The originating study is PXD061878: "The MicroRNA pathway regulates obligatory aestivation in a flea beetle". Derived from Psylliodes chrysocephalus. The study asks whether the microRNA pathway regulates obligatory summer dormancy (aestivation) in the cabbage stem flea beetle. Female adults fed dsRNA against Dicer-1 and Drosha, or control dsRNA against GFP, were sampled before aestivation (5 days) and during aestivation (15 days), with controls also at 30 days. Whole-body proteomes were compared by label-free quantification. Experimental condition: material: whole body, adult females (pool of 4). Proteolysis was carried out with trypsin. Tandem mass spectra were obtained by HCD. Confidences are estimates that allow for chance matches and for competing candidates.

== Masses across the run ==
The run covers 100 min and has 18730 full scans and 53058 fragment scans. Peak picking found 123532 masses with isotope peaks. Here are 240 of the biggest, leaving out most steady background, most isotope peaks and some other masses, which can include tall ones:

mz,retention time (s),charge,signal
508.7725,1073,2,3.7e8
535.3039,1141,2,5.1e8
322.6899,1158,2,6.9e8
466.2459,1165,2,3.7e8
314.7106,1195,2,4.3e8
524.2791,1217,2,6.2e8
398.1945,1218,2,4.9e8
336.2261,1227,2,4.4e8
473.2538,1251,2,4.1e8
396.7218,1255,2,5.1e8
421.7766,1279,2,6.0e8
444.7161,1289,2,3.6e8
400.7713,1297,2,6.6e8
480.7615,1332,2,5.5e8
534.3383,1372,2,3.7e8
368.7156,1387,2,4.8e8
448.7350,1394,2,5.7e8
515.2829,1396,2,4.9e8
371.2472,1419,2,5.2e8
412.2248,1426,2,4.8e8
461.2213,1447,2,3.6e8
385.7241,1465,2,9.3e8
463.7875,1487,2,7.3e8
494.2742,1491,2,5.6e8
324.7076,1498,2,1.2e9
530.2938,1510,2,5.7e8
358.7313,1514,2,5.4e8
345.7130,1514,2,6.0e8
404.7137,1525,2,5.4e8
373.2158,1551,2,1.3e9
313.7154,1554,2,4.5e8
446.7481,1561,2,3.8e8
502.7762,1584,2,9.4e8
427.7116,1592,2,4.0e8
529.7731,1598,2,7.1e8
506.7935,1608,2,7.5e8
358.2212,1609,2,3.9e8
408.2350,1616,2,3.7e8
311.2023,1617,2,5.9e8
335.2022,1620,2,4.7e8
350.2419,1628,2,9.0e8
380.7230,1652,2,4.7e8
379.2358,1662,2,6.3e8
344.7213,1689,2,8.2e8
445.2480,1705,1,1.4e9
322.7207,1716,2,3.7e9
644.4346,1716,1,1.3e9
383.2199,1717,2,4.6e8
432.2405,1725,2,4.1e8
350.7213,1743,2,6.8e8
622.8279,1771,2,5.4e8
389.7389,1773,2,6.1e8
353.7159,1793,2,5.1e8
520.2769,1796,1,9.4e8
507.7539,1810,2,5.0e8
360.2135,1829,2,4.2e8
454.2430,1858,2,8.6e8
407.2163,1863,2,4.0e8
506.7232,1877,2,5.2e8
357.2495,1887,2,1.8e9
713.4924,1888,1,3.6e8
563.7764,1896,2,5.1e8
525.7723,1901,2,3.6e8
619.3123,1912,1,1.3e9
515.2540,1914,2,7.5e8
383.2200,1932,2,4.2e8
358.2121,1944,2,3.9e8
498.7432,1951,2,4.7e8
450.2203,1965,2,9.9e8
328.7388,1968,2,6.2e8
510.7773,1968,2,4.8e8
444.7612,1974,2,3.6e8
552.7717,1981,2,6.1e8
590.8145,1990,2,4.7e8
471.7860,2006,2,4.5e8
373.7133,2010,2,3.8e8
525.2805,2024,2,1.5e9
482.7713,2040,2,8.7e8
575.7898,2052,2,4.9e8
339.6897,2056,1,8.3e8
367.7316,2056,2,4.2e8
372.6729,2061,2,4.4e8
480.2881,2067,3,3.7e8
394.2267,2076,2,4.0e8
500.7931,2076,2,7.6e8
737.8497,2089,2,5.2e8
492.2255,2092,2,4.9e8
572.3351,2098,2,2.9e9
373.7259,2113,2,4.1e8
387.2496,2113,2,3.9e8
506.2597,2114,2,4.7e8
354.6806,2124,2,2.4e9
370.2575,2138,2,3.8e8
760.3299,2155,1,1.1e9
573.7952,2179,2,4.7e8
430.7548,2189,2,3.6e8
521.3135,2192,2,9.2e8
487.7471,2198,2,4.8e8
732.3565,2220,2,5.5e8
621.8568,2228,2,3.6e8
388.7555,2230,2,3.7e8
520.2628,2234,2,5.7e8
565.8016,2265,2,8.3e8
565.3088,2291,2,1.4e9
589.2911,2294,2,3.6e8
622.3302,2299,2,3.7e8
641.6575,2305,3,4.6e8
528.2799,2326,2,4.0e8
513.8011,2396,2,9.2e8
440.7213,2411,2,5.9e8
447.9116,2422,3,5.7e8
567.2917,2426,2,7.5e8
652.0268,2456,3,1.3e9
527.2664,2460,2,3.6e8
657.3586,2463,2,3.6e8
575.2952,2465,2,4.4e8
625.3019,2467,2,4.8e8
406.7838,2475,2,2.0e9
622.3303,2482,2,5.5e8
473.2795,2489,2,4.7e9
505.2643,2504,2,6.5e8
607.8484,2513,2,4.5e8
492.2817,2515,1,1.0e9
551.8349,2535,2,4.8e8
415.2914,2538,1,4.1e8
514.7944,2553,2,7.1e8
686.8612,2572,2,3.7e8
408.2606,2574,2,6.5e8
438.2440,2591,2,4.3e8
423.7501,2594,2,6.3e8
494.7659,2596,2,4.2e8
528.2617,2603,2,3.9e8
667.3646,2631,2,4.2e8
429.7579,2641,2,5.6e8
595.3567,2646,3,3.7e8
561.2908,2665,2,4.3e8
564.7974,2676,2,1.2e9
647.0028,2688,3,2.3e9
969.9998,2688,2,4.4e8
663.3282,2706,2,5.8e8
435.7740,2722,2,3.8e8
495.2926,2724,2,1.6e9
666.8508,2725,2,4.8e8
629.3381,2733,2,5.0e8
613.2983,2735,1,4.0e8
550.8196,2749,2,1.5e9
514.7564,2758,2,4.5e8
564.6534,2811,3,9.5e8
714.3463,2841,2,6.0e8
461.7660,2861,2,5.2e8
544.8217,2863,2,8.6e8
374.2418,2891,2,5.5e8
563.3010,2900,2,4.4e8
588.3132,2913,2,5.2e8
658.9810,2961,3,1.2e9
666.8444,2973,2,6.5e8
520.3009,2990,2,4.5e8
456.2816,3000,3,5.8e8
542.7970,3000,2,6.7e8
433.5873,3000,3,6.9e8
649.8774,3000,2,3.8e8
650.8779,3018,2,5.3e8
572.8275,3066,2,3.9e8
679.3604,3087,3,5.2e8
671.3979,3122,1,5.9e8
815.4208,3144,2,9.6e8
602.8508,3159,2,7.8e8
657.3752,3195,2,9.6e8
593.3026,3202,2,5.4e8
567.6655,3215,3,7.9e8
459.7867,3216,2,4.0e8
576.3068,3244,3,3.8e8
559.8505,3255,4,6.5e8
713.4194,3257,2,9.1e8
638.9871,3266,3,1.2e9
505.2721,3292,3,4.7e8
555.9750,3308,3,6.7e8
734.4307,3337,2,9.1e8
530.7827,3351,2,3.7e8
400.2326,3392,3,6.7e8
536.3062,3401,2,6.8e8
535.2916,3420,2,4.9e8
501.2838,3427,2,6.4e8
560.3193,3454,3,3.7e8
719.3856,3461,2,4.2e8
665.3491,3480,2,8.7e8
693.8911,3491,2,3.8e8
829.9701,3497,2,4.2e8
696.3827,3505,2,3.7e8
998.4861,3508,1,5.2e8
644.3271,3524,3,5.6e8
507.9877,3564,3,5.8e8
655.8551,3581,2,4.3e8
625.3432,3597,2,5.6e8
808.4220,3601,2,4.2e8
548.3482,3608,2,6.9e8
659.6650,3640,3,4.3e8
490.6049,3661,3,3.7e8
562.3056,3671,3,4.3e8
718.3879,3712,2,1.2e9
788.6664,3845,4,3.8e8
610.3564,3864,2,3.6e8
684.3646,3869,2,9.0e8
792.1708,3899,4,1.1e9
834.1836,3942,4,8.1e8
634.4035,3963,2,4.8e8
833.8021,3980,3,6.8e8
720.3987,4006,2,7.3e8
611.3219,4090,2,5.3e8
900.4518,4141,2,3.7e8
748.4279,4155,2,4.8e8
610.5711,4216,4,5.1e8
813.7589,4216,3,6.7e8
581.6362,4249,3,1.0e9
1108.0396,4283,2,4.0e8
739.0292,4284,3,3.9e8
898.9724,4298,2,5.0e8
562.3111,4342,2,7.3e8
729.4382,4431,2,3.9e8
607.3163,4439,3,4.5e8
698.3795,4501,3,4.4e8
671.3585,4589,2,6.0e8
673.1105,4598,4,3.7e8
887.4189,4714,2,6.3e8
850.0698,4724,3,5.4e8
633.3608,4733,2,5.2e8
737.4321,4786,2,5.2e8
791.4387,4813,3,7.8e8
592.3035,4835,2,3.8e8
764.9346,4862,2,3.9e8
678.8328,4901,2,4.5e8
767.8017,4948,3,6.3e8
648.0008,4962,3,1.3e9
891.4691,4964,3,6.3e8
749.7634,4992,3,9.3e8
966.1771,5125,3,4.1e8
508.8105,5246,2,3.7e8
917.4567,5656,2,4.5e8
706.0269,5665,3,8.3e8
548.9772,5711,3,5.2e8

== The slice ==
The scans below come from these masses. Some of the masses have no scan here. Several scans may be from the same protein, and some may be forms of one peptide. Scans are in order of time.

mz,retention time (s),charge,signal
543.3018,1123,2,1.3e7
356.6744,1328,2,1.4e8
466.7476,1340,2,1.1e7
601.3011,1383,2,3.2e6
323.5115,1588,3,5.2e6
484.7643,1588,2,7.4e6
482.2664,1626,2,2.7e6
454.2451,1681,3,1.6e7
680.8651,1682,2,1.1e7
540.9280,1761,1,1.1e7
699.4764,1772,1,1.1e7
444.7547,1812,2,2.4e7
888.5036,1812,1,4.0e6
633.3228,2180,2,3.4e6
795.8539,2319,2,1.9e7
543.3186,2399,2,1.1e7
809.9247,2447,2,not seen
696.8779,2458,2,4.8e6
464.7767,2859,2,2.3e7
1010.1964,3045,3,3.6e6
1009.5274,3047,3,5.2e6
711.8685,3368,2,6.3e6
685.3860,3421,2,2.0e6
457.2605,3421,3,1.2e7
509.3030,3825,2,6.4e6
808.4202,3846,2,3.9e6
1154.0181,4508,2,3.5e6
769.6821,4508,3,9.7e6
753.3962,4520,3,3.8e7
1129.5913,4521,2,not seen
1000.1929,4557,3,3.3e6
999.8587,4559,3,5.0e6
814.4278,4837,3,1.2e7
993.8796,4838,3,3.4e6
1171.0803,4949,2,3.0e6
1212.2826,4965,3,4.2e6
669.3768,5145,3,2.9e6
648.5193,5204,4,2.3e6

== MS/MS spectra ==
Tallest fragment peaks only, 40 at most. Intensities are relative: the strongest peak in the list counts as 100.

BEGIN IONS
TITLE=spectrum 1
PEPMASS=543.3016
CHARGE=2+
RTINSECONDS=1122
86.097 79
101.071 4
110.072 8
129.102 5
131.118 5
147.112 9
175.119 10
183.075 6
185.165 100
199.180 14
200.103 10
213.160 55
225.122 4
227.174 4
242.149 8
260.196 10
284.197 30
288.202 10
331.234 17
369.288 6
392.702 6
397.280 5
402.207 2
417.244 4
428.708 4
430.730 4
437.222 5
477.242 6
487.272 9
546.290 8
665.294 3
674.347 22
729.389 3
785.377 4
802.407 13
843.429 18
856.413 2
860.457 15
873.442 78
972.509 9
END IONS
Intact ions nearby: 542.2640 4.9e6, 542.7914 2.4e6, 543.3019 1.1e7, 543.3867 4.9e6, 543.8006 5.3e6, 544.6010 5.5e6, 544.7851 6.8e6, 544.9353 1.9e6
Assignment: IVAQQEELR
P(correct): 0.99
Also possible: none close
Source protein: Uncharacterized protein (PSYICH_LOCUS4319, A0A9P0GB91)
Identified fragments: 185.165 a2, 86.097 L/I immonium, 873.442 y7, 213.160 b2, 284.197 b3, 674.347 y5, 802.407 y6, 200.103 internal AQ, 288.202 y2, 175.119 y1, 972.509 y8, 546.290 y4, 392.702 y6-18^2, 437.222 y7^2, 428.708 y7-17^2, 785.377 y6-17, 417.244 y3, 101.071 Q immonium, 856.413 y7-17

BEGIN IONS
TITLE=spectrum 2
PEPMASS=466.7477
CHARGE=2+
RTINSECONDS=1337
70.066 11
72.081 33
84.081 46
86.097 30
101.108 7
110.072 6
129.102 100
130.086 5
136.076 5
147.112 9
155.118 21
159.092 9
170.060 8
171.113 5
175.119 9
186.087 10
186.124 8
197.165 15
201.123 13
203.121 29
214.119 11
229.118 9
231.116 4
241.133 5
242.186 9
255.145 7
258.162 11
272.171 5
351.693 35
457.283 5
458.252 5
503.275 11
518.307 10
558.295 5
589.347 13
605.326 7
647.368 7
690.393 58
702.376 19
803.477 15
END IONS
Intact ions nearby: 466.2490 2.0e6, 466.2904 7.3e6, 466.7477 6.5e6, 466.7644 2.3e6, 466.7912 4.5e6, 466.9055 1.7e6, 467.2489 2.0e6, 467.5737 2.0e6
Assignment: ANMILDQK
P(correct): 0.90
Also possible: none close
Source protein: Signal recognition particle subunit SRP68 (PSYICH_LOCUS7921, A0A9P0CZQ6)
Identified fragments: 129.102 y1-18, 84.081 K-17 immonium, 86.097 L/I immonium, 503.275 y4, 186.087 b2, 147.112 y1, 101.108 K immonium, 130.086 y1-17
Probable co-eluting peptide: KITAFVPR, charge 2, m/z 466.29; its peaks: 175.119 y1, 242.186 b2, 272.171 y2, 518.307 y4, 589.347 y5, 690.393 y6, 803.477 y7

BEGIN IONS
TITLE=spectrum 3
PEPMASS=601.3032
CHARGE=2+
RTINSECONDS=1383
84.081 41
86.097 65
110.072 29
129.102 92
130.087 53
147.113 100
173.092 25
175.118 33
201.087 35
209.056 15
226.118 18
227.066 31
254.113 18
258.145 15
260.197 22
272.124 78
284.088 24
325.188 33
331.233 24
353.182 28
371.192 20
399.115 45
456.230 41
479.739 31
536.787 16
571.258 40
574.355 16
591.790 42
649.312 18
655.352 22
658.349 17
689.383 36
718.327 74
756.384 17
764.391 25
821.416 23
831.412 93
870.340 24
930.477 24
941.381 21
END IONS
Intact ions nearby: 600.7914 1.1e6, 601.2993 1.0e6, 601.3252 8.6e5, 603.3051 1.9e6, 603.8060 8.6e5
Assignment: EAAVLFDSGHR
P(correct): 0.99
Also possible: none close
Source protein: Signal recognition particle subunit SRP68 (PSYICH_LOCUS7921, A0A9P0CZQ6)
Identified fragments: 831.412 y7, 272.124 b3, 718.327 y6, 86.097 L/I immonium, 456.230 y4, 571.258 y5, 201.087 b2, 175.118 y1, 110.072 H immonium, 353.182 b4-18, 173.092 a2, 930.477 y8, 371.192 b4, 254.113 b3-18

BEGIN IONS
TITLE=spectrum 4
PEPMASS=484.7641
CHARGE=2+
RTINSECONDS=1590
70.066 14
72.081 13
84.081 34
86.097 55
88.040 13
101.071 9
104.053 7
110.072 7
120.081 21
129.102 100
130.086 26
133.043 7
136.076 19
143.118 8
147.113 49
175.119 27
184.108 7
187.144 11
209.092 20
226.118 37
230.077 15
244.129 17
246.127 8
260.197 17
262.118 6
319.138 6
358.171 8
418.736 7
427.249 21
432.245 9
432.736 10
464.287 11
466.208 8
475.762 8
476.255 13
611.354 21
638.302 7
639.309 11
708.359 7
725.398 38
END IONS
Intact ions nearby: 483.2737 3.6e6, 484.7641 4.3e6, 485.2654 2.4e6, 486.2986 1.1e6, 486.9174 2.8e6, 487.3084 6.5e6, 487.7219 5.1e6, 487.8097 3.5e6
Assignment: DKNFGFIK
P(correct): 0.99
Also possible: none close
Source protein: Uncharacterized protein (PSYICH_LOCUS4319, A0A9P0GB91)
Identified fragments: 129.102 y1-18, 86.097 L/I immonium, 147.113 y1, 725.398 y6, 226.118 b2-18, 84.081 K-17 immonium, 130.086 y1-17, 427.249 y7^2, 611.354 y5, 120.081 F immonium, 260.197 y2, 244.129 b2, 476.255 precursor-17^2, 88.040 a1, 464.287 y4, 466.208 internal NFGF, 358.171 b3, 475.762 precursor-18^2, 418.736 y7-17^2, 262.118 internal NF, 319.138 internal NFG

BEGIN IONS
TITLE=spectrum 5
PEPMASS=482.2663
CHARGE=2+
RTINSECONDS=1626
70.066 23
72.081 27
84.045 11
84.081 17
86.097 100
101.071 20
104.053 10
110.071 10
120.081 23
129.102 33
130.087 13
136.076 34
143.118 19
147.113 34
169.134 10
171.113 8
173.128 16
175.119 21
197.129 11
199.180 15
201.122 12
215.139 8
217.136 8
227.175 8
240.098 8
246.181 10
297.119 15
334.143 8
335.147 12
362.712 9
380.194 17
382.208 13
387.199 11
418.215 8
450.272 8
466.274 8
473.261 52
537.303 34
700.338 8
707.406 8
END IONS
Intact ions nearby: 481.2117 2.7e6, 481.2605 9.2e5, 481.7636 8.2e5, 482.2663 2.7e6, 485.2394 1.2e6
Assignment: QGAGISGFVK
P(correct): 0.99
Also possible: none close
Source protein: Signal recognition particle subunit SRP68 (PSYICH_LOCUS7921, A0A9P0CZQ6)
Identified fragments: 86.097 L/I immonium, 473.261 precursor-18^2, 537.303 y5, 147.113 y1, 129.102 y1-18, 72.081 V immonium, 120.081 F immonium, 101.071 a1, 143.118 internal GI-28, 84.081 K-17 immonium, 173.128 internal IS-28, 297.119 b4-17, 130.087 y1-17, 201.122 internal IS, 84.045 Q-17 immonium, 246.181 y2, 707.406 y7, 240.098 b3-17, 700.338 b8-18, 450.272 y4, 171.113 internal GI

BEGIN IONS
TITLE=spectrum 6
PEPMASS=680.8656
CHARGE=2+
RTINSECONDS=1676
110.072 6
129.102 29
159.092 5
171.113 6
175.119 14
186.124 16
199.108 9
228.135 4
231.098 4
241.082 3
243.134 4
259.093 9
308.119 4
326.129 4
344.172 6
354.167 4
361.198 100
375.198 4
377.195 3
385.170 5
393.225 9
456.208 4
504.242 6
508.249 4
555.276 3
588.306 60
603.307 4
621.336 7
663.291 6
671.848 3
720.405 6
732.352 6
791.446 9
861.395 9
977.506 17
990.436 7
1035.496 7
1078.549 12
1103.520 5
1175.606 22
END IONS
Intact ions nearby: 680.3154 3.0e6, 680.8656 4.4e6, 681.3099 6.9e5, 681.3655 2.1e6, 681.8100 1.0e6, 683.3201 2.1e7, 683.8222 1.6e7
Assignment: GKPTGEAVIDFAR
P(correct): 0.99
Also possible: none close
Source protein: Uncharacterized protein (PSYICH_LOCUS4319, A0A9P0GB91)
Identified fragments: 588.306 y11^2, 1175.606 y11, 977.506 y9, 186.124 b2, 175.119 y1, 1078.549 y10, 791.446 y7, 393.225 y3, 199.108 internal PT, 621.336 y5, 720.405 y6, 171.113 internal AV, 385.170 internal PTGE, 456.208 internal PTGEA, 508.249 y4, 555.276 internal PTGEAV

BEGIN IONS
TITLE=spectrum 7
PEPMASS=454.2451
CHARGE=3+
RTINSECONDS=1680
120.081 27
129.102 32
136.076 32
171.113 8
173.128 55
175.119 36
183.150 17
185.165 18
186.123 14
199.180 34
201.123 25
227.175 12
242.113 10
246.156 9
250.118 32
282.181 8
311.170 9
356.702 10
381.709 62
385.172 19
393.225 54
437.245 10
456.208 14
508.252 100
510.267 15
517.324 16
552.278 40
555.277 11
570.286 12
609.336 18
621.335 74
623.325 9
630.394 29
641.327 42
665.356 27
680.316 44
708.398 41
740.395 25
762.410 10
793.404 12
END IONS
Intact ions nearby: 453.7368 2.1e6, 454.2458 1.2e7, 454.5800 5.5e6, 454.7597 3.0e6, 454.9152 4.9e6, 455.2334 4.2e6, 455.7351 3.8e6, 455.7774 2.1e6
Same neutral mass as scan 6, in a different charge state and at about the same time. Recurring here: scan 6's b2, y1, y3, y4 and y5.
Assignment: GKPTGEAVIDFAR
P(correct): 0.99
Also possible: none close
Source protein: Uncharacterized protein (PSYICH_LOCUS4319, A0A9P0GB91)
Identified fragments: 508.252 y4, 621.335 y5, 393.225 y3, 641.327 b7, 552.278 b6-18, 175.119 y1, 120.081 F immonium, 740.395 b8, 385.172 internal PTGE, 456.208 internal PTGEA, 186.123 b2, 570.286 b6, 555.277 internal PTGEAV, 311.170 y5^2, 246.156 y2, 171.113 internal AV

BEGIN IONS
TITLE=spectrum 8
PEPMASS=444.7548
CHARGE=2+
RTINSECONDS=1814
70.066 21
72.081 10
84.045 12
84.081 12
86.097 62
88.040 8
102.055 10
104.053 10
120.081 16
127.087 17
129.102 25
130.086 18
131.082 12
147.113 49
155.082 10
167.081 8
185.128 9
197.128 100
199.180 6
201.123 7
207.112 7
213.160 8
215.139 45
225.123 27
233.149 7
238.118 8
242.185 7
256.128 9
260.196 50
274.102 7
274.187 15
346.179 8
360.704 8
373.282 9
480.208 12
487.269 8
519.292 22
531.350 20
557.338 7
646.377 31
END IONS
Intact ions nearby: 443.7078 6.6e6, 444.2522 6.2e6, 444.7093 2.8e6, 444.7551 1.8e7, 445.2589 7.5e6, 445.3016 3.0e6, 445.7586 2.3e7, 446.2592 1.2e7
Assignment: ELDGTILK
P(correct): 0.95
Also possible: none close
Source protein: Uncharacterized protein (PSYICH_LOCUS4319, A0A9P0GB91)
Identified fragments: 86.097 L/I immonium, 260.196 y2, 147.113 y1, 215.139 a2, 646.377 y6, 225.123 b2-18, 129.102 y1-18, 531.350 y5, 130.086 y1-17, 84.081 K-17 immonium, 84.045 E-18 immonium, 102.055 a1, 373.282 y3, 88.040 D immonium, 274.102 internal DGT, 242.185 y2-18

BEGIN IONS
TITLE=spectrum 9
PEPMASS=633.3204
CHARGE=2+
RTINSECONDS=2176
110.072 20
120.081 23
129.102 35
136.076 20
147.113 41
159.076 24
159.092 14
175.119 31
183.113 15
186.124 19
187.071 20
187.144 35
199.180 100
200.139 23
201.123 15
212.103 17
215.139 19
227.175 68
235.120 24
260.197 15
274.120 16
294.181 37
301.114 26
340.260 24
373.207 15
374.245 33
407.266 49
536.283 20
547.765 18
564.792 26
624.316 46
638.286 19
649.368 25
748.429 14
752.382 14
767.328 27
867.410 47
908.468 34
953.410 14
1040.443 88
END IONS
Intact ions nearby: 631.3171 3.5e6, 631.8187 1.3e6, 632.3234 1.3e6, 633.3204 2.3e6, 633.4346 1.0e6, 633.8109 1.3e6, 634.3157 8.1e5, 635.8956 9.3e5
Assignment: GTAQC[Carbamidomethyl]VIVFDR
P(correct): 0.99
Also possible: none close
Source protein: Carbohydrate kinase PfkB domain-containing protein (PSYICH_LOCUS3606, A0A9P0G933)
Identified fragments: 624.316 precursor-18^2, 908.468 y7, 175.119 y1, 649.368 y5, 159.076 b2, 120.081 F immonium, 536.283 y4, 212.103 b3-18, 748.429 y6
Probable co-eluting peptide: LISWEEGNYR, charge 2, m/z 633.81; its peaks: 227.175 b2, 638.286 y5, 767.328 y6, 953.410 y7, 1040.443 y8

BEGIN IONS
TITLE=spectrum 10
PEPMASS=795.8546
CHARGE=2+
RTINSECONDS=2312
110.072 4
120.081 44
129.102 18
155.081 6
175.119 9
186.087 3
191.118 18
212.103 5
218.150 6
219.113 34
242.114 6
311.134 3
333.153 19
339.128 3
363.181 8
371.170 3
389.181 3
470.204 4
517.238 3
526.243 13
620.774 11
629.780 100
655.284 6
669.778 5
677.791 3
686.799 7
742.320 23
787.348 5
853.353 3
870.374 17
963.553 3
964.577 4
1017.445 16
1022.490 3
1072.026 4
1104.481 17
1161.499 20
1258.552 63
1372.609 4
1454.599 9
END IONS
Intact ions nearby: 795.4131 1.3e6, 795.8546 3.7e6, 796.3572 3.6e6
Assignment: FANPGSFQSEYGMR
P(correct): 0.99
Also possible: none close
Source protein: Uncharacterized protein (PSYICH_LOCUS4319, A0A9P0GB91)
Identified fragments: 629.780 y11^2, 1258.552 y11, 120.081 F immonium, 219.113 b2, 742.320 y6, 1161.499 y10, 333.153 b3, 191.118 a2, 1104.481 y9, 870.374 y7, 1017.445 y8, 526.243 y4, 620.774 y11-18^2, 175.119 y1, 363.181 y3, 686.799 y12^2, 242.114 internal PGS, 655.284 y5, 155.081 internal PG, 212.103 internal NP, 470.204 b5-17, 677.791 y12-18^2, 853.353 y7-17, 186.087 internal AN, 389.181 internal PGSF, 517.238 internal PGSFQ

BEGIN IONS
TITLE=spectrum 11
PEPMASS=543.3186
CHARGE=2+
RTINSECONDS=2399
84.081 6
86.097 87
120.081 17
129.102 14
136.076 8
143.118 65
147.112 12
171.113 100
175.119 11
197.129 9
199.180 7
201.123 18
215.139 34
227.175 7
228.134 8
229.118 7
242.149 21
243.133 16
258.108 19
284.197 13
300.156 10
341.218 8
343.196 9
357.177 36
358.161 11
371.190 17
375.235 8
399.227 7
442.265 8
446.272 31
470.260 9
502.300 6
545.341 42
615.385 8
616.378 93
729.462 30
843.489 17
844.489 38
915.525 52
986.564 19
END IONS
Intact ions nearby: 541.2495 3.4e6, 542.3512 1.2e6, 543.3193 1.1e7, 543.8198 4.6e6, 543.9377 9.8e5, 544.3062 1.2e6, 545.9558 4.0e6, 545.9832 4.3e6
Assignment: VAADIAVALSR
P(correct): 0.99
Also possible: none close
Source protein: Carbohydrate kinase PfkB domain-containing protein (PSYICH_LOCUS3606, A0A9P0G933)
Identified fragments: 171.113 b2, 616.378 y6, 86.097 L/I immonium, 143.118 a2, 915.525 y9, 545.341 y5, 844.489 y8, 357.177 b4, 446.272 y4, 729.462 y7, 242.149 b3, 258.108 internal AAD, 986.564 y10, 201.123 internal LS, 371.190 internal AADI, 284.197 internal IAV, 175.119 y1, 300.156 internal ADI, 470.260 b5, 375.235 y3, 442.265 a5, 399.227 internal DIAV, 229.118 internal DI

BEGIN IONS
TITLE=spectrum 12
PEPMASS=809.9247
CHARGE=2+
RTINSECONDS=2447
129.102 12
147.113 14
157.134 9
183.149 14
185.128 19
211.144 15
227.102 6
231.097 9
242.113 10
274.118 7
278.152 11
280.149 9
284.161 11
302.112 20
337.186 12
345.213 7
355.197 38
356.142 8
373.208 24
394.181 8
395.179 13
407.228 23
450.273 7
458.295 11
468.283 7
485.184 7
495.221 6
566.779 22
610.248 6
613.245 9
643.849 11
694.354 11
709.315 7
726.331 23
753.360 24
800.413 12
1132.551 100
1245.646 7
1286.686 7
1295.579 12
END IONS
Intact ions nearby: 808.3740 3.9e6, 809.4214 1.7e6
Assignment: IASTLPEEEQLPYK as its M+1 isotope
P(correct): 0.90
Also possible: none close
Source protein: Signal recognition particle subunit SRP68 (PSYICH_LOCUS7921, A0A9P0CZQ6)
Identified fragments: 1132.551 y9, 355.197 b4-18, 373.208 b4, 407.228 y3, 726.331 internal PEEEQL, 566.779 y9^2, 185.128 b2, 211.144 internal LP, 147.113 y1, 183.149 internal LP-28, 800.413 precursor-18^2, 129.102 y1-18, 157.134 a2, 613.245 internal PEEEQ, 468.283 b5-18, 485.184 internal PEEE, 1245.646 y10, 345.213 a4, 227.102 internal PE

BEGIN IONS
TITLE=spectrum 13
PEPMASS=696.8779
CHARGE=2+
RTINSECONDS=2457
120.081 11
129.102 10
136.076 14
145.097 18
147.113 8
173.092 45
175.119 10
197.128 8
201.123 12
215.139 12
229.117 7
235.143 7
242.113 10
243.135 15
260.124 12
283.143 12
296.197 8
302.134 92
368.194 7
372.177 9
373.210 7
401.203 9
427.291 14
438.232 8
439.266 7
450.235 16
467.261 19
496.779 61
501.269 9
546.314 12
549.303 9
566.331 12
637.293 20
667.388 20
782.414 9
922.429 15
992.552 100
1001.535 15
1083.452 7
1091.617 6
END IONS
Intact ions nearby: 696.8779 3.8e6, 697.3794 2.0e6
Assignment: TAEVPIDHLLER
P(correct): 0.99
Also possible: none close
Source protein: Enoyl reductase (ER) domain-containing protein (PSYICH_LOCUS2328, A0A9P0CLS0)
Identified fragments: 992.552 y8, 302.134 b3, 496.779 y8^2, 173.092 b2, 667.388 y5, 145.097 a2, 243.135 internal LE, 546.314 y9^2, 201.123 internal EV-28, 215.139 internal LE-28, 175.119 y1, 401.203 b4, 782.414 y6, 197.128 internal VP, 373.210 a4, 229.117 internal EV, 1091.617 y9

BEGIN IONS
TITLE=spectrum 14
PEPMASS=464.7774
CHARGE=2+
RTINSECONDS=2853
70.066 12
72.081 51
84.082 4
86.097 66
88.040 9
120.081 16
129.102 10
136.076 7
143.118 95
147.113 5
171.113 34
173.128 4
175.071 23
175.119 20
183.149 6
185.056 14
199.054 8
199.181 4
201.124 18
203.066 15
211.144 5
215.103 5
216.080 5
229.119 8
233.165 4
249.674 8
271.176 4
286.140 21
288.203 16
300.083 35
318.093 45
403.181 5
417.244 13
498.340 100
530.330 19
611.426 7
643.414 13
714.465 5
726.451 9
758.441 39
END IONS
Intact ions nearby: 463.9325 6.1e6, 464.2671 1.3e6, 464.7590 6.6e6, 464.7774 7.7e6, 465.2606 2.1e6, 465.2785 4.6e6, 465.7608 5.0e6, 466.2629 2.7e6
Assignment: AVDLLELR
P(correct): 0.99
Also possible: none close
Source protein: Signal recognition particle subunit SRP68 (PSYICH_LOCUS7921, A0A9P0CZQ6)
Identified fragments: 143.118 a2, 86.097 L/I immonium, 72.081 V immonium, 758.441 y6, 171.113 b2, 286.140 b3, 175.119 y1, 530.330 y4, 201.124 internal DL-28, 288.203 y2, 417.244 y3, 643.414 y5, 88.040 D immonium, 229.119 internal DL, 215.103 internal VD, 271.176 y2-17
Probable co-eluting peptide: DSDIPLLR, charge 2, m/z 464.76; its peaks: 203.066 b2, 318.093 b3, 498.340 y4, 611.426 y5, 726.451 y6

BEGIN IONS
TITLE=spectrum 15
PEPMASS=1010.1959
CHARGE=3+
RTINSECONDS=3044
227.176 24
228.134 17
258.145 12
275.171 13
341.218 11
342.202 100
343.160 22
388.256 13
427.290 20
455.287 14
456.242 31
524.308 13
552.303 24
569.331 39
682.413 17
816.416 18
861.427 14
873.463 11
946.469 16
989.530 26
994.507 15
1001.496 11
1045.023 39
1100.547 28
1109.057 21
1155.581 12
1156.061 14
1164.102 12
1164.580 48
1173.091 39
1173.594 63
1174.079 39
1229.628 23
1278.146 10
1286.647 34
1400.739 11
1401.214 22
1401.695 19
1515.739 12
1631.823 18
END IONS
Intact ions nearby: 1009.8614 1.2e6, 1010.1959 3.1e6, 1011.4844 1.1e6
Assignment: LLDINIQQTNEISQNEAIKENTEIQK as its M+2 isotope
P(correct): 0.99
Also possible: none close
Source protein: Signal recognition particle subunit SRP68 (PSYICH_LOCUS7921, A0A9P0CZQ6)
Identified fragments: 342.202 b3, 1173.594 y20^2 M+1, 1164.580 y20-17^2, 569.331 b5, 1173.091 y20^2, 1045.023 y18^2, 1286.647 y22^2, 456.242 internal LDIN, 1100.547 y19-17^2, 989.530 y8, 227.176 b2, 552.303 b5-17, 1229.628 y21^2, 343.160 internal DIN, 1109.057 y19^2, 427.290 a4, 816.416 y14^2, 1631.823 y14, 228.134 internal IN, 682.413 b6, 994.507 y17^2, 861.427 y7, 455.287 b4, 275.171 y2, 388.256 y3, 258.145 y2-17, 341.218 internal INI

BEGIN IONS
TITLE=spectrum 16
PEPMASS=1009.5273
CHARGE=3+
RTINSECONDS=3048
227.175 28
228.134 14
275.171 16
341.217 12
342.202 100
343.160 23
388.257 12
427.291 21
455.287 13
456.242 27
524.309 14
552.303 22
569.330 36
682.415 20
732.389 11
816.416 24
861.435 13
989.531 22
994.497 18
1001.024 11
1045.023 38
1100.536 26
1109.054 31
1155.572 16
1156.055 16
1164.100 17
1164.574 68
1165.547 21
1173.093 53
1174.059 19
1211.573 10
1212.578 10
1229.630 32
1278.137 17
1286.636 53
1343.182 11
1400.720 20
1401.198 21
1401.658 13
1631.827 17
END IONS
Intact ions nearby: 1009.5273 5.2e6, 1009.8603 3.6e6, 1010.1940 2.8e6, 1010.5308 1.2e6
Assignment: LLDINIQQTNEISQNEAIKENTEIQK
P(correct): 0.99
Also possible: none close
Source protein: Signal recognition particle subunit SRP68 (PSYICH_LOCUS7921, A0A9P0CZQ6)
Identified fragments: 342.202 b3, 1164.574 y20-17^2, 1286.636 y22^2, 1173.093 y20^2, 1045.023 y18^2, 569.330 b5, 1229.630 y21^2, 1109.054 y19^2, 227.175 b2, 456.242 internal LDIN, 1100.536 y19-17^2, 816.416 y14^2, 343.160 internal DIN, 552.303 b5-17, 989.531 y8, 427.291 a4, 682.415 b6, 994.497 y17^2, 1631.827 y14, 1278.137 y22-17^2, 275.171 y2, 228.134 internal IN, 455.287 b4, 861.435 y7, 388.257 y3, 341.217 internal INI, 732.389 y6, 1343.182 y23^2

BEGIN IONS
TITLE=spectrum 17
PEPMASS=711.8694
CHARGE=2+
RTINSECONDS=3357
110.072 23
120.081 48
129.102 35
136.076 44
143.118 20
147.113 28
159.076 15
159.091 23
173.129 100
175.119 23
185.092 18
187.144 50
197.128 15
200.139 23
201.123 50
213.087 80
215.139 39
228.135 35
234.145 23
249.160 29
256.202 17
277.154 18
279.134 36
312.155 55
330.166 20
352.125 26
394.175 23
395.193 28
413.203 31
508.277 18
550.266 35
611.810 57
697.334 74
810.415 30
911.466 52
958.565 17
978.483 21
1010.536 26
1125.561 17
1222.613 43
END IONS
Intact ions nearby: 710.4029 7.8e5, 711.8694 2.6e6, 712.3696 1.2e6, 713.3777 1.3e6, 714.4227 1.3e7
Assignment: TVPDVTIFGVC[Carbamidomethyl]SK
P(correct): 0.99
Also possible: none close
Source protein: Enoyl reductase (ER) domain-containing protein (PSYICH_LOCUS2328, A0A9P0CLS0)
Identified fragments: 173.129 a2, 213.087 internal PD, 697.334 y6, 611.810 y11^2, 312.155 internal VPD, 911.466 y8, 201.123 b2, 187.144 internal TI-28, 120.081 F immonium, 1222.613 y11, 215.139 internal TI, 129.102 y1-18, 550.266 y5, 413.203 b4, 810.415 y7, 395.193 b4-18, 147.113 y1, 1010.536 y9, 234.145 y2, 394.175 y3, 185.092 internal PD-28, 1125.561 y10, 197.128 internal VP

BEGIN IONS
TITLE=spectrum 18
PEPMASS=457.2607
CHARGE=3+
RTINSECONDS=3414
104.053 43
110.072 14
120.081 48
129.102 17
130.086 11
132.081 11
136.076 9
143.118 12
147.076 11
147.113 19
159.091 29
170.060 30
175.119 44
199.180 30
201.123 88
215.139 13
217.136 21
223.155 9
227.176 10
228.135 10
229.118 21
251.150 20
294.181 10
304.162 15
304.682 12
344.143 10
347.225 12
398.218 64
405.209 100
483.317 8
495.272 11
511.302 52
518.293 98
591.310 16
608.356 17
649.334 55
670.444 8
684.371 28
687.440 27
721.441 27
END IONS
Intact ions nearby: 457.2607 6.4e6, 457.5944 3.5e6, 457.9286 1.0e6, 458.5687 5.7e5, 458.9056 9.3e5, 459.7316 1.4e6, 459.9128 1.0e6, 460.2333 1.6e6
Assignment: FLHIPLMLTER
P(correct): 0.99
Also possible: none close
Source protein: Signal recognition particle subunit SRP68 (PSYICH_LOCUS7921, A0A9P0CZQ6)
Identified fragments: 405.209 y3, 518.293 y4, 398.218 b3, 649.334 y5, 511.302 b4, 120.081 F immonium, 175.119 y1, 104.053 M immonium, 721.441 b6, 251.150 internal LH, 608.356 b5, 304.162 y2, 110.072 H immonium, 215.139 internal LT, 304.682 b5^2, 223.155 internal LH-28

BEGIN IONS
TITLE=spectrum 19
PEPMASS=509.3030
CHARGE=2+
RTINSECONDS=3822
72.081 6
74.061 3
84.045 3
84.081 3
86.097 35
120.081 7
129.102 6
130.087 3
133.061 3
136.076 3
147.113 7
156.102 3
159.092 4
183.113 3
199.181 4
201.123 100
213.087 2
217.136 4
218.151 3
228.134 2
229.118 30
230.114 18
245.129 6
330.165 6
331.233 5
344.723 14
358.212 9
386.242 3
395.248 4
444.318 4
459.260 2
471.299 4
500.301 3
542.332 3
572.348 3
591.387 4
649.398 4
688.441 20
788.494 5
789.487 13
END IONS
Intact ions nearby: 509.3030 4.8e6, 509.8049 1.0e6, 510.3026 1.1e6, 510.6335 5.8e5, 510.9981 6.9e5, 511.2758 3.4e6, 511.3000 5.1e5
Assignment: DITPFLLAK
P(correct): 0.99
Also possible: none close
Source protein: Carbohydrate kinase PfkB domain-containing protein (PSYICH_LOCUS3606, A0A9P0G933)
Identified fragments: 201.123 a2, 86.097 L/I immonium, 229.118 b2, 688.441 y6, 344.723 y6^2, 789.487 y7, 358.212 internal PFL, 120.081 F immonium, 147.113 y1, 330.165 b3, 129.102 y1-18, 245.129 internal PF, 331.233 y3, 395.248 y7^2, 217.136 internal PF-28, 591.387 y5, 471.299 internal PFLL, 444.318 y4, 74.061 T immonium, 218.151 y2, 542.332 internal PFLLA, 130.087 y1-17, 84.081 K-17 immonium, 386.242 y7-18^2, 500.301 precursor-18^2, 459.260 internal ITPF

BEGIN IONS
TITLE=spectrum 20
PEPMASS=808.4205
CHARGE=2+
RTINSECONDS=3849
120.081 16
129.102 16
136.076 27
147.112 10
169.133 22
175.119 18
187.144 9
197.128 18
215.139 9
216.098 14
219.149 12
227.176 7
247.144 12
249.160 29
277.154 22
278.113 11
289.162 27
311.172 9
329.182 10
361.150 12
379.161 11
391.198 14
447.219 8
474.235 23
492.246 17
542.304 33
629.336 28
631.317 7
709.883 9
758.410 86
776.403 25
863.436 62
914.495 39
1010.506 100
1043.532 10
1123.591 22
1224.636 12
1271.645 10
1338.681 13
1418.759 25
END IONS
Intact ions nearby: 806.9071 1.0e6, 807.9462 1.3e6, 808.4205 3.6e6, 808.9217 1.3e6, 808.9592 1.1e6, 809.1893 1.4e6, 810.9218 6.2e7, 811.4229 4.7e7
Assignment: IYNTLFSFSPGGVGR as its M+1 isotope
P(correct): 0.99
Also possible: none close
Source protein: Carbohydrate kinase PfkB domain-containing protein (PSYICH_LOCUS3606, A0A9P0G933)
Identified fragments: 1010.506 y10, 863.436 y9, 542.304 y6, 249.160 a2, 629.336 y7, 136.076 Y immonium, 776.403 y8, 474.235 b4-18, 1123.591 y11, 277.154 b2, 175.119 y1, 197.128 internal TL-18, 492.246 b4, 120.081 F immonium, 391.198 b3, 216.098 internal NT, 1338.681 y13, 1224.636 y12, 361.150 internal YNT-18, 379.161 internal YNT, 278.113 internal YN, 329.182 internal NTL, 215.139 internal TL, 187.144 internal TL-28, 311.172 internal PGGV

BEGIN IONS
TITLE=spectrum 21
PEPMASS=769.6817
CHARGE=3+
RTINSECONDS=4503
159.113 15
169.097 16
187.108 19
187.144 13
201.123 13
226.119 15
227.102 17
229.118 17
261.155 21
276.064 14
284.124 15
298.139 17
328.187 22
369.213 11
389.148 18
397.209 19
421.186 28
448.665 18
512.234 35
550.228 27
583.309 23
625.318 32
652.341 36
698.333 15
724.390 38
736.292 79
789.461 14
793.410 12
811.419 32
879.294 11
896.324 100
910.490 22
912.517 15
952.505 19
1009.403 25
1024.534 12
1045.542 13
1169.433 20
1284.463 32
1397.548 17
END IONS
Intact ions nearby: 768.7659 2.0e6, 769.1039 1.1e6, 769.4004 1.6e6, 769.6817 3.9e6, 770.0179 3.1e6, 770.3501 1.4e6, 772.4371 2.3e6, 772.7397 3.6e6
Assignment: VSPEGIDIVLDC[Carbamidomethyl]LC[Carbamidomethyl]GEEC[Carbamidomethyl]NK
P(correct): 0.99
Also possible: none close
Source protein: Enoyl reductase (ER) domain-containing protein (PSYICH_LOCUS2328, A0A9P0CLS0)
Identified fragments: 896.324 y7, 736.292 y6, 512.234 internal PEGID, 811.419 b8, 1284.463 y10, 625.318 internal PEGIDI, 421.186 y3, 550.228 y4, 1009.403 y8, 583.309 b6, 910.490 b9, 328.187 internal DIV, 261.155 y2, 1169.433 y9, 397.209 internal PEGI, 187.108 b2, 448.665 y7^2, 389.148 internal LDC[Carbamidomethyl], 229.118 internal ID, 1397.548 y11, 227.102 internal PE, 169.097 b2-18, 159.113 a2, 284.124 internal PEG, 698.333 b7, 276.064 internal DC[Carbamidomethyl], 201.123 internal ID-28, 793.410 b8-18, 879.294 y7-17

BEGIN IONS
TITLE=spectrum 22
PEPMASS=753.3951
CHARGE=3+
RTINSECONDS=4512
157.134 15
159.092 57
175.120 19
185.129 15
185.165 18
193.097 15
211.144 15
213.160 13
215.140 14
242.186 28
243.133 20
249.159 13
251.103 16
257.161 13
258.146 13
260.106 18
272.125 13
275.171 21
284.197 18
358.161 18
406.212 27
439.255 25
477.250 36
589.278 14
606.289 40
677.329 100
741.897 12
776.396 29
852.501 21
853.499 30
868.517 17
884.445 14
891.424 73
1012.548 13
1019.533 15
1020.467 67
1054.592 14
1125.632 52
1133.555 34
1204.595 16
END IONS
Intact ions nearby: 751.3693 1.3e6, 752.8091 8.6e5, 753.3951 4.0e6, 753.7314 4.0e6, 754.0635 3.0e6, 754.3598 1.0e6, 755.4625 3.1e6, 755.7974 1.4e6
Assignment: IKPLLDSTWALEDVAEAMQK
P(correct): 0.99
Also possible: none close
Source protein: Enoyl reductase (ER) domain-containing protein (PSYICH_LOCUS2328, A0A9P0CLS0)
Identified fragments: 677.329 y6, 891.424 y8, 1020.467 y9, 159.092 W immonium, 1125.632 b10, 606.289 y5, 477.250 y4, 1133.555 y10, 776.396 y7, 242.186 b2, 406.212 y3, 439.255 internal PLLD, 275.171 y2, 243.133 internal LE, 358.161 internal LED, 260.106 internal MQ, 868.517 b8, 1204.595 y11, 185.129 internal AL, 211.144 internal PL, 157.134 internal AL-28, 1054.592 b9, 215.140 internal LE-28, 272.125 internal AEA, 257.161 y2-18, 258.146 y2-17, 741.897 b13^2

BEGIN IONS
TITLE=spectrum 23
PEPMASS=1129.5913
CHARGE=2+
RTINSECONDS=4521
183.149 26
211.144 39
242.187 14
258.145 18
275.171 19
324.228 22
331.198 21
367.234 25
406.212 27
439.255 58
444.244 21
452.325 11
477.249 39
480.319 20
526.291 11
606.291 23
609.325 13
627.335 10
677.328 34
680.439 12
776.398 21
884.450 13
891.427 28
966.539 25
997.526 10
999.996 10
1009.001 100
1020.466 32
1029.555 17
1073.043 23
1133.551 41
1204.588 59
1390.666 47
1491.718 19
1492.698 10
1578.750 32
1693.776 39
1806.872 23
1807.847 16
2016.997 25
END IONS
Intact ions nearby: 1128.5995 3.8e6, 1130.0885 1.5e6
Same neutral mass as scan 22, in a different charge state and at about the same time. Shared peaks include scan 22's y4, y5, y6, y7, y8, y9, y10 and y11.
Assignment: IKPLLDSTWALEDVAEAMQK
P(correct): 0.99
Also possible: none close
Source protein: Enoyl reductase (ER) domain-containing protein (PSYICH_LOCUS2328, A0A9P0CLS0)
Identified fragments: 1009.001 y18^2, 1204.588 y11, 439.255 internal PLLD, 1390.666 y12, 1133.551 y10, 1693.776 y15, 211.144 internal PL, 477.249 y4, 677.328 y6, 1020.466 y9, 1578.750 y14, 891.427 y8, 406.212 y3, 183.149 internal PL-28, 2016.997 y18, 606.291 y5, 1806.872 y16, 1073.043 y19^2, 324.228 internal PLL, 776.398 y7, 1491.718 y13, 275.171 y2, 258.145 y2-17, 242.187 b2, 680.439 b6, 526.291 internal PLLDS, 452.325 b4, 999.996 y18-18^2, 627.335 internal PLLDST

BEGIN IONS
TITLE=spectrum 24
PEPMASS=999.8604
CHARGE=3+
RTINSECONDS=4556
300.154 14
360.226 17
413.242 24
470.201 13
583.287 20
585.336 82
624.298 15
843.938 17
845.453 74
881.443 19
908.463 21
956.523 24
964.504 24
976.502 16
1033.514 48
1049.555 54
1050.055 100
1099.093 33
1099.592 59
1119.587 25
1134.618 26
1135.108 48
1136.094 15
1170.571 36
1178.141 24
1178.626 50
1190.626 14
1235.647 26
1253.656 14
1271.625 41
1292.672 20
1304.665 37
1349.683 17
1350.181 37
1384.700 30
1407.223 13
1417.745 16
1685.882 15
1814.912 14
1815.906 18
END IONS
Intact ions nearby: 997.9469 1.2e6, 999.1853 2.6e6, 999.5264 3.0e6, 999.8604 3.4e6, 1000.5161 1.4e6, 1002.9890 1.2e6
Assignment: IALDNNSAVVALESTIITHGMPYPQNVK as its M+2 isotope
P(correct): 0.95
Also possible: none close
Source protein: Carbohydrate kinase PfkB domain-containing protein (PSYICH_LOCUS3606, A0A9P0G933)
Identified fragments: 1050.055 y19^2 M+1, 585.336 y5, 845.453 y7, 1099.592 y20^2 M+1, 1049.555 y19^2, 1033.514 y9, 1271.625 y11, 1350.181 y25^2 M+1, 1170.571 y10, 1099.093 y20^2, 1384.700 y12, 1134.618 y21^2, 413.242 b4, 964.504 y17^2, 1178.141 y22^2, 1292.672 b13-18, 881.443 b9-17, 1815.906 y16 M+1, 360.226 y3, 1349.683 y25^2, 976.502 y8, 624.298 b6-17, 1685.882 y15, 1814.912 y16, 300.154 internal ALD

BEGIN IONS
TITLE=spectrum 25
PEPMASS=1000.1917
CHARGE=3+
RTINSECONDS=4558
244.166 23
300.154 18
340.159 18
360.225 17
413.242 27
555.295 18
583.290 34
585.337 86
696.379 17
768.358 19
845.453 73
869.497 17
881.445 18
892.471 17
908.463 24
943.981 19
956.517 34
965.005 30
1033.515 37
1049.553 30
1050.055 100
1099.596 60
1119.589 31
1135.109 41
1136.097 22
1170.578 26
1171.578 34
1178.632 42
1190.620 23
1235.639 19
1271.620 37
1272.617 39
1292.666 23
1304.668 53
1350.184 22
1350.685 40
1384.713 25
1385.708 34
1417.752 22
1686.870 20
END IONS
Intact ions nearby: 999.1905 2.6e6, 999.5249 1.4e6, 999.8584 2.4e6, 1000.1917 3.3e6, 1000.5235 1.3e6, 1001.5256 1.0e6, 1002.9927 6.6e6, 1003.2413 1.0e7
Assignment: IALDNN[Deamidated]SAVVALESTIITHGMPYPQNVK as its M+2 isotope
P(correct): 0.70
Also possible: IALDNNSAVVALESTIITHGMPYPQNVK as its M+3 isotope (prob. 0.15); IALDN[Deamidated]NSAVVALESTIITHGMPYPQNVK as its M+2 isotope (prob. 0.05)
Deamidation and a 13C precursor both add about 1 Da.
Source protein: Carbohydrate kinase PfkB domain-containing protein (PSYICH_LOCUS3606, A0A9P0G933)
Identified fragments for the first candidate: 1050.055 y19^2 M+1, 585.337 y5, 845.453 y7, 1350.685 y25^2 M+1, 1272.617 y11 M+1, 1033.515 y9, 1271.620 y11, 1171.578 y10 M+1, 1385.708 y12 M+1, 1049.553 y19^2, 413.242 b4, 1170.578 y10, 1384.713 y12, 1292.666 y24^2, 1350.184 y25^2, 1235.639 y23^2, 881.445 b9-18, 300.154 internal ALD, 360.225 y3

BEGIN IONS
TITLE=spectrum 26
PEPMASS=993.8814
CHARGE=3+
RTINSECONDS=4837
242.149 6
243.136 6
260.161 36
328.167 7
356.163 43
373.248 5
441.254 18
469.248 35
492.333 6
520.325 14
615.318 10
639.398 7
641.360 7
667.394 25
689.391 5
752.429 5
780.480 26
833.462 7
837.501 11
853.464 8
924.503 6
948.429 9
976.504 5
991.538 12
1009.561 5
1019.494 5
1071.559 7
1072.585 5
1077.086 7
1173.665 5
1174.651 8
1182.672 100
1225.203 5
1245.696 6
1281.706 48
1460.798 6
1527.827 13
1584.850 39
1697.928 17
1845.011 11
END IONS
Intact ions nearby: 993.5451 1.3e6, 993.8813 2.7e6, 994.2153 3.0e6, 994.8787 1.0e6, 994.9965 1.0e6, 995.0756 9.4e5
Assignment: NGGTTVSGTLIVANLANIPIFATGGIGGVHR as its M+2 isotope
P(correct): 0.55
Also possible: something unlisted (prob. 0.45)
Source protein: Carbohydrate kinase PfkB domain-containing protein (PSYICH_LOCUS3606, A0A9P0G933), if the peptide is right
Identified fragments: 1281.706 y13, 853.464 y9, 641.360 y13^2, 1071.559 y11, 924.503 y10, 752.429 y8, 689.391 y14-17^2

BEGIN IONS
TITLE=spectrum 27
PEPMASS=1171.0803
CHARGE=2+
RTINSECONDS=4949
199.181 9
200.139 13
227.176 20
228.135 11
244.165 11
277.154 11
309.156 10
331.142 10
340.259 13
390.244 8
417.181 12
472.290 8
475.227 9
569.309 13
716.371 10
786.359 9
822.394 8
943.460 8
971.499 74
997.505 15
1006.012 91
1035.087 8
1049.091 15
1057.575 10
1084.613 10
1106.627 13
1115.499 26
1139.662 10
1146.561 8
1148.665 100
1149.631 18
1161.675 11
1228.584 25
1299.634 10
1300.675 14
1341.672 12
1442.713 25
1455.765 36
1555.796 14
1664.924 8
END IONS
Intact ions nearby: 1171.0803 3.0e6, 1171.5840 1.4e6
Assignment: LGC[Carbamidomethyl]PPNFLTIIGDDFYGNTVK
P(correct): 0.90
Also possible: none close
Source protein: Carbohydrate kinase PfkB domain-containing protein (PSYICH_LOCUS3606, A0A9P0G933)
Identified fragments: 1006.012 y18^2, 1115.499 y10, 1228.584 y11, 1442.713 y13, 997.505 y18-17^2, 1555.796 y14, 569.309 internal PPNFL, 1341.672 y12, 331.142 b3, 309.156 internal PPN, 786.359 b7, 943.460 y8

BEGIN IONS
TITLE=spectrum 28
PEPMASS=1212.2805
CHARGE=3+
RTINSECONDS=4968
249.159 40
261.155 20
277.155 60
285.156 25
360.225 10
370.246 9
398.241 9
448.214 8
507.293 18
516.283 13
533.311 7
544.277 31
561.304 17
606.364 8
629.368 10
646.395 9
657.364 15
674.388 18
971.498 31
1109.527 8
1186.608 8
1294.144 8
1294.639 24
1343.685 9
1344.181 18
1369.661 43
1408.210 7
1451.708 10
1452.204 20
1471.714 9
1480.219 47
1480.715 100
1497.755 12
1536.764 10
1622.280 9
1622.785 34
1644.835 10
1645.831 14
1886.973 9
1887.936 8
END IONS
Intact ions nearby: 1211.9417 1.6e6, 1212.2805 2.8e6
Assignment: LYIGNIGSEVTDEELIEIFKPYGETSEVFVNK as its M+2 isotope
P(correct): 0.99
Also possible: none close
Source protein: Uncharacterized protein (PSYICH_LOCUS4319, A0A9P0GB91)
Identified fragments: 1480.715 y13-17, 277.155 b2, 1480.219 y26^2, 1369.661 y12, 249.159 a2, 1622.785 y29^2 M+1, 544.277 b5-17, 285.156 internal IGN, 1294.639 y22^2 M+1, 261.155 y2, 1452.204 y25^2 M+1, 1344.181 y23^2 M+1, 507.293 y4, 674.388 b6, 561.304 b5, 657.364 b6-17, 1645.831 y14 M+1, 1497.755 y13, 360.225 y3, 1536.764 y27^2, 1644.835 y14, 1451.708 y25^2, 1343.685 y23^2, 1886.973 y16, 398.241 internal IGNI, 1471.714 y26-17^2, 1622.280 y29^2, 646.395 a6, 1294.144 y22^2, 606.364 y5, 1109.527 y10, 533.311 a5, 1408.210 y24^2

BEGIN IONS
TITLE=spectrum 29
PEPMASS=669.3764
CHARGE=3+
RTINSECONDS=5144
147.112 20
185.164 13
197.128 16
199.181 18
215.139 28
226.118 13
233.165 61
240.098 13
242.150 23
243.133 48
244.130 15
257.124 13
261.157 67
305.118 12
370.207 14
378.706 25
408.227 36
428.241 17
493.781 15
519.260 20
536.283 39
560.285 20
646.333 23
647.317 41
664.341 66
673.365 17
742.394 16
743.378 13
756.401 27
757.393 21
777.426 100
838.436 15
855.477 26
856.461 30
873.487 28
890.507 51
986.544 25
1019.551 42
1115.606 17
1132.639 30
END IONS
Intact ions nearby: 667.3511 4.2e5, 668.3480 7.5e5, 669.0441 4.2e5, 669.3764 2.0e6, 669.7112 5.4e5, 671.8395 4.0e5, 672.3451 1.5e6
Assignment: FLANNLTVLEILQQFNK as its M+1 isotope
P(correct): 0.99
Also possible: none close
Source protein: Large ribosomal subunit protein mL53 (PSYICH_LOCUS3915, A0A9P0CMR7)
Identified fragments: 777.426 y6, 261.157 b2, 664.341 y5, 233.165 a2, 890.507 y7, 243.133 internal LE, 1019.551 y8, 647.317 y5-17, 536.283 y4, 408.227 y3, 1132.639 y9, 856.461 b8-17, 215.139 internal LT, 873.487 b8, 756.401 b7-18, 855.477 b8-18, 242.150 internal LQ, 757.393 b7-17, 147.112 y1, 519.260 y4-17, 560.285 b5, 673.365 b6, 1115.606 b10, 197.128 internal LT-18, 244.130 y2-17, 370.207 internal LQQ, 257.124 internal QQ

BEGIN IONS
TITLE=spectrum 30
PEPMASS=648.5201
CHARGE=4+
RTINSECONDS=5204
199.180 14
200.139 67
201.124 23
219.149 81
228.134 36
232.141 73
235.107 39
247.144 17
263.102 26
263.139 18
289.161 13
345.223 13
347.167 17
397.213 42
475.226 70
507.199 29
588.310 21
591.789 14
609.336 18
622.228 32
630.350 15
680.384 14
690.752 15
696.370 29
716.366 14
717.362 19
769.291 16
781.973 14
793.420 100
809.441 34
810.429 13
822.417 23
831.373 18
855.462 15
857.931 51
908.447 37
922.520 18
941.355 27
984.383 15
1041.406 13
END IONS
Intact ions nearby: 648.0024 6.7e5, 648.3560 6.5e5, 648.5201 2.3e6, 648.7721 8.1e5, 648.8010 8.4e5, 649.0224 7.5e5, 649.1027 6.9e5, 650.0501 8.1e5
Assignment: no reliable match

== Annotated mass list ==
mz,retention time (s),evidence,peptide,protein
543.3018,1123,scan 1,IVAQQEELR,Uncharacterized protein (A0A9P0GB91)
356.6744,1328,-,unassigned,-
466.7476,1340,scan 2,ANMILDQK,Signal recognition particle subunit SRP68 (A0A9P0CZQ6)
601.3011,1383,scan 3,EAAVLFDSGHR,Signal recognition particle subunit SRP68 (A0A9P0CZQ6)
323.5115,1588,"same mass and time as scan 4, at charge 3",DKNFGFIK,Uncharacterized protein (A0A9P0GB91)
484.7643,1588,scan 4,DKNFGFIK,Uncharacterized protein (A0A9P0GB91)
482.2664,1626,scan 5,QGAGISGFVK,Signal recognition particle subunit SRP68 (A0A9P0CZQ6)
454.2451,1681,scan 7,GKPTGEAVIDFAR,Uncharacterized protein (A0A9P0GB91)
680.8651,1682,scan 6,GKPTGEAVIDFAR,Uncharacterized protein (A0A9P0GB91)
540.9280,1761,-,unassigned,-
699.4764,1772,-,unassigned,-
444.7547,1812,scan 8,ELDGTILK,Uncharacterized protein (A0A9P0GB91)
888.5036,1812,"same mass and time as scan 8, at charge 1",ELDGTILK,Uncharacterized protein (A0A9P0GB91)
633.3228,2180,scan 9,GTAQC[Carbamidomethyl]VIVFDR,Carbohydrate kinase PfkB domain-containing protein (A0A9P0G933)
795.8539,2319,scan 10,FANPGSFQSEYGMR,Uncharacterized protein (A0A9P0GB91)
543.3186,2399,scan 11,VAADIAVALSR,Carbohydrate kinase PfkB domain-containing protein (A0A9P0G933)
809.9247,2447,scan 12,IASTLPEEEQLPYK as its M+1 isotope,Signal recognition particle subunit SRP68 (A0A9P0CZQ6)
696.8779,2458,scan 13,TAEVPIDHLLER,Enoyl reductase (ER) domain-containing protein (A0A9P0CLS0)
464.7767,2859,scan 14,AVDLLELR,Signal recognition particle subunit SRP68 (A0A9P0CZQ6)
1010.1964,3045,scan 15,LLDINIQQTNEISQNEAIKENTEIQK as its M+2 isotope,Signal recognition particle subunit SRP68 (A0A9P0CZQ6)
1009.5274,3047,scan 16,LLDINIQQTNEISQNEAIKENTEIQK,Signal recognition particle subunit SRP68 (A0A9P0CZQ6)
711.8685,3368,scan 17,TVPDVTIFGVC[Carbamidomethyl]SK,Enoyl reductase (ER) domain-containing protein (A0A9P0CLS0)
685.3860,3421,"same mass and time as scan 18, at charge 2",FLHIPLMLTER,Signal recognition particle subunit SRP68 (A0A9P0CZQ6)
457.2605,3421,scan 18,FLHIPLMLTER,Signal recognition particle subunit SRP68 (A0A9P0CZQ6)
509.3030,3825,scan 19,DITPFLLAK,Carbohydrate kinase PfkB domain-containing protein (A0A9P0G933)
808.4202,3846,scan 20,IYNTLFSFSPGGVGR as its M+1 isotope,Carbohydrate kinase PfkB domain-containing protein (A0A9P0G933)
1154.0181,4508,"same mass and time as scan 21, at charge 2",VSPEGIDIVLDC[Carbamidomethyl]LC[Carbamidomethyl]GEEC[Carbamidomethyl]NK,Enoyl reductase (ER) domain-containing protein (A0A9P0CLS0)
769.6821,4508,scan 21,VSPEGIDIVLDC[Carbamidomethyl]LC[Carbamidomethyl]GEEC[Carbamidomethyl]NK,Enoyl reductase (ER) domain-containing protein (A0A9P0CLS0)
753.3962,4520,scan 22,IKPLLDSTWALEDVAEAMQK,Enoyl reductase (ER) domain-containing protein (A0A9P0CLS0)
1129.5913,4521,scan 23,IKPLLDSTWALEDVAEAMQK,Enoyl reductase (ER) domain-containing protein (A0A9P0CLS0)
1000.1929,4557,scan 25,IALDNN[Deamidated]SAVVALESTIITHGMPYPQNVK as its M+2 isotope (uncertain),Carbohydrate kinase PfkB domain-containing protein (A0A9P0G933)
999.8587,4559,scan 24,IALDNNSAVVALESTIITHGMPYPQNVK as its M+2 isotope,Carbohydrate kinase PfkB domain-containing protein (A0A9P0G933)
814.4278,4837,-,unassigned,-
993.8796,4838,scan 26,NGGTTVSGTLIVANLANIPIFATGGIGGVHR as its M+2 isotope (uncertain),"Carbohydrate kinase PfkB domain-containing protein (A0A9P0G933), if the peptide is right"
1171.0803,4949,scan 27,LGC[Carbamidomethyl]PPNFLTIIGDDFYGNTVK,Carbohydrate kinase PfkB domain-containing protein (A0A9P0G933)
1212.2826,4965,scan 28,LYIGNIGSEVTDEELIEIFKPYGETSEVFVNK as its M+2 isotope,Uncharacterized protein (A0A9P0GB91)
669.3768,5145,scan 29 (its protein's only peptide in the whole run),FLANNLTVLEILQQFNK as its M+1 isotope,Large ribosomal subunit protein mL53 (A0A9P0CMR7) (rests on one peptide)
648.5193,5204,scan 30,unassigned,-

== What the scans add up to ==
- Scans 1, 4, 6, 7, 8, 10 and 28: 6 peptides of Uncharacterized protein (PSYICH_LOCUS4319, A0A9P0GB91). These scans cover residues 447-486, 499-506, 556-568, 629-642 and 731-739 of its 836 residues.
- Scans 2, 3, 5, 12, 14, 15, 16 and 18: 7 peptides of Signal recognition particle subunit SRP68 (PSYICH_LOCUS7921, A0A9P0CZQ6). These scans cover residues 97-107, 195-208, 230-237, 370-395, 424-434, 468-475 and 556-565 of its 572 residues.
- Scans 9, 11, 19, 20, 24, 25 and 27: 6 peptides of Carbohydrate kinase PfkB domain-containing protein (PSYICH_LOCUS3606, A0A9P0G933). These scans cover residues 39-66, 290-298, 321-331, 376-390, 399-419 and 437-447 of its 683 residues. Scan 26 may belong here too.
- Scans 13, 17, 21, 22 and 23: 4 peptides of Enoyl reductase (ER) domain-containing protein (PSYICH_LOCUS2328, A0A9P0CLS0). These scans cover residues 211-223, 231-242, 253-272 and 358-377 of its 460 residues.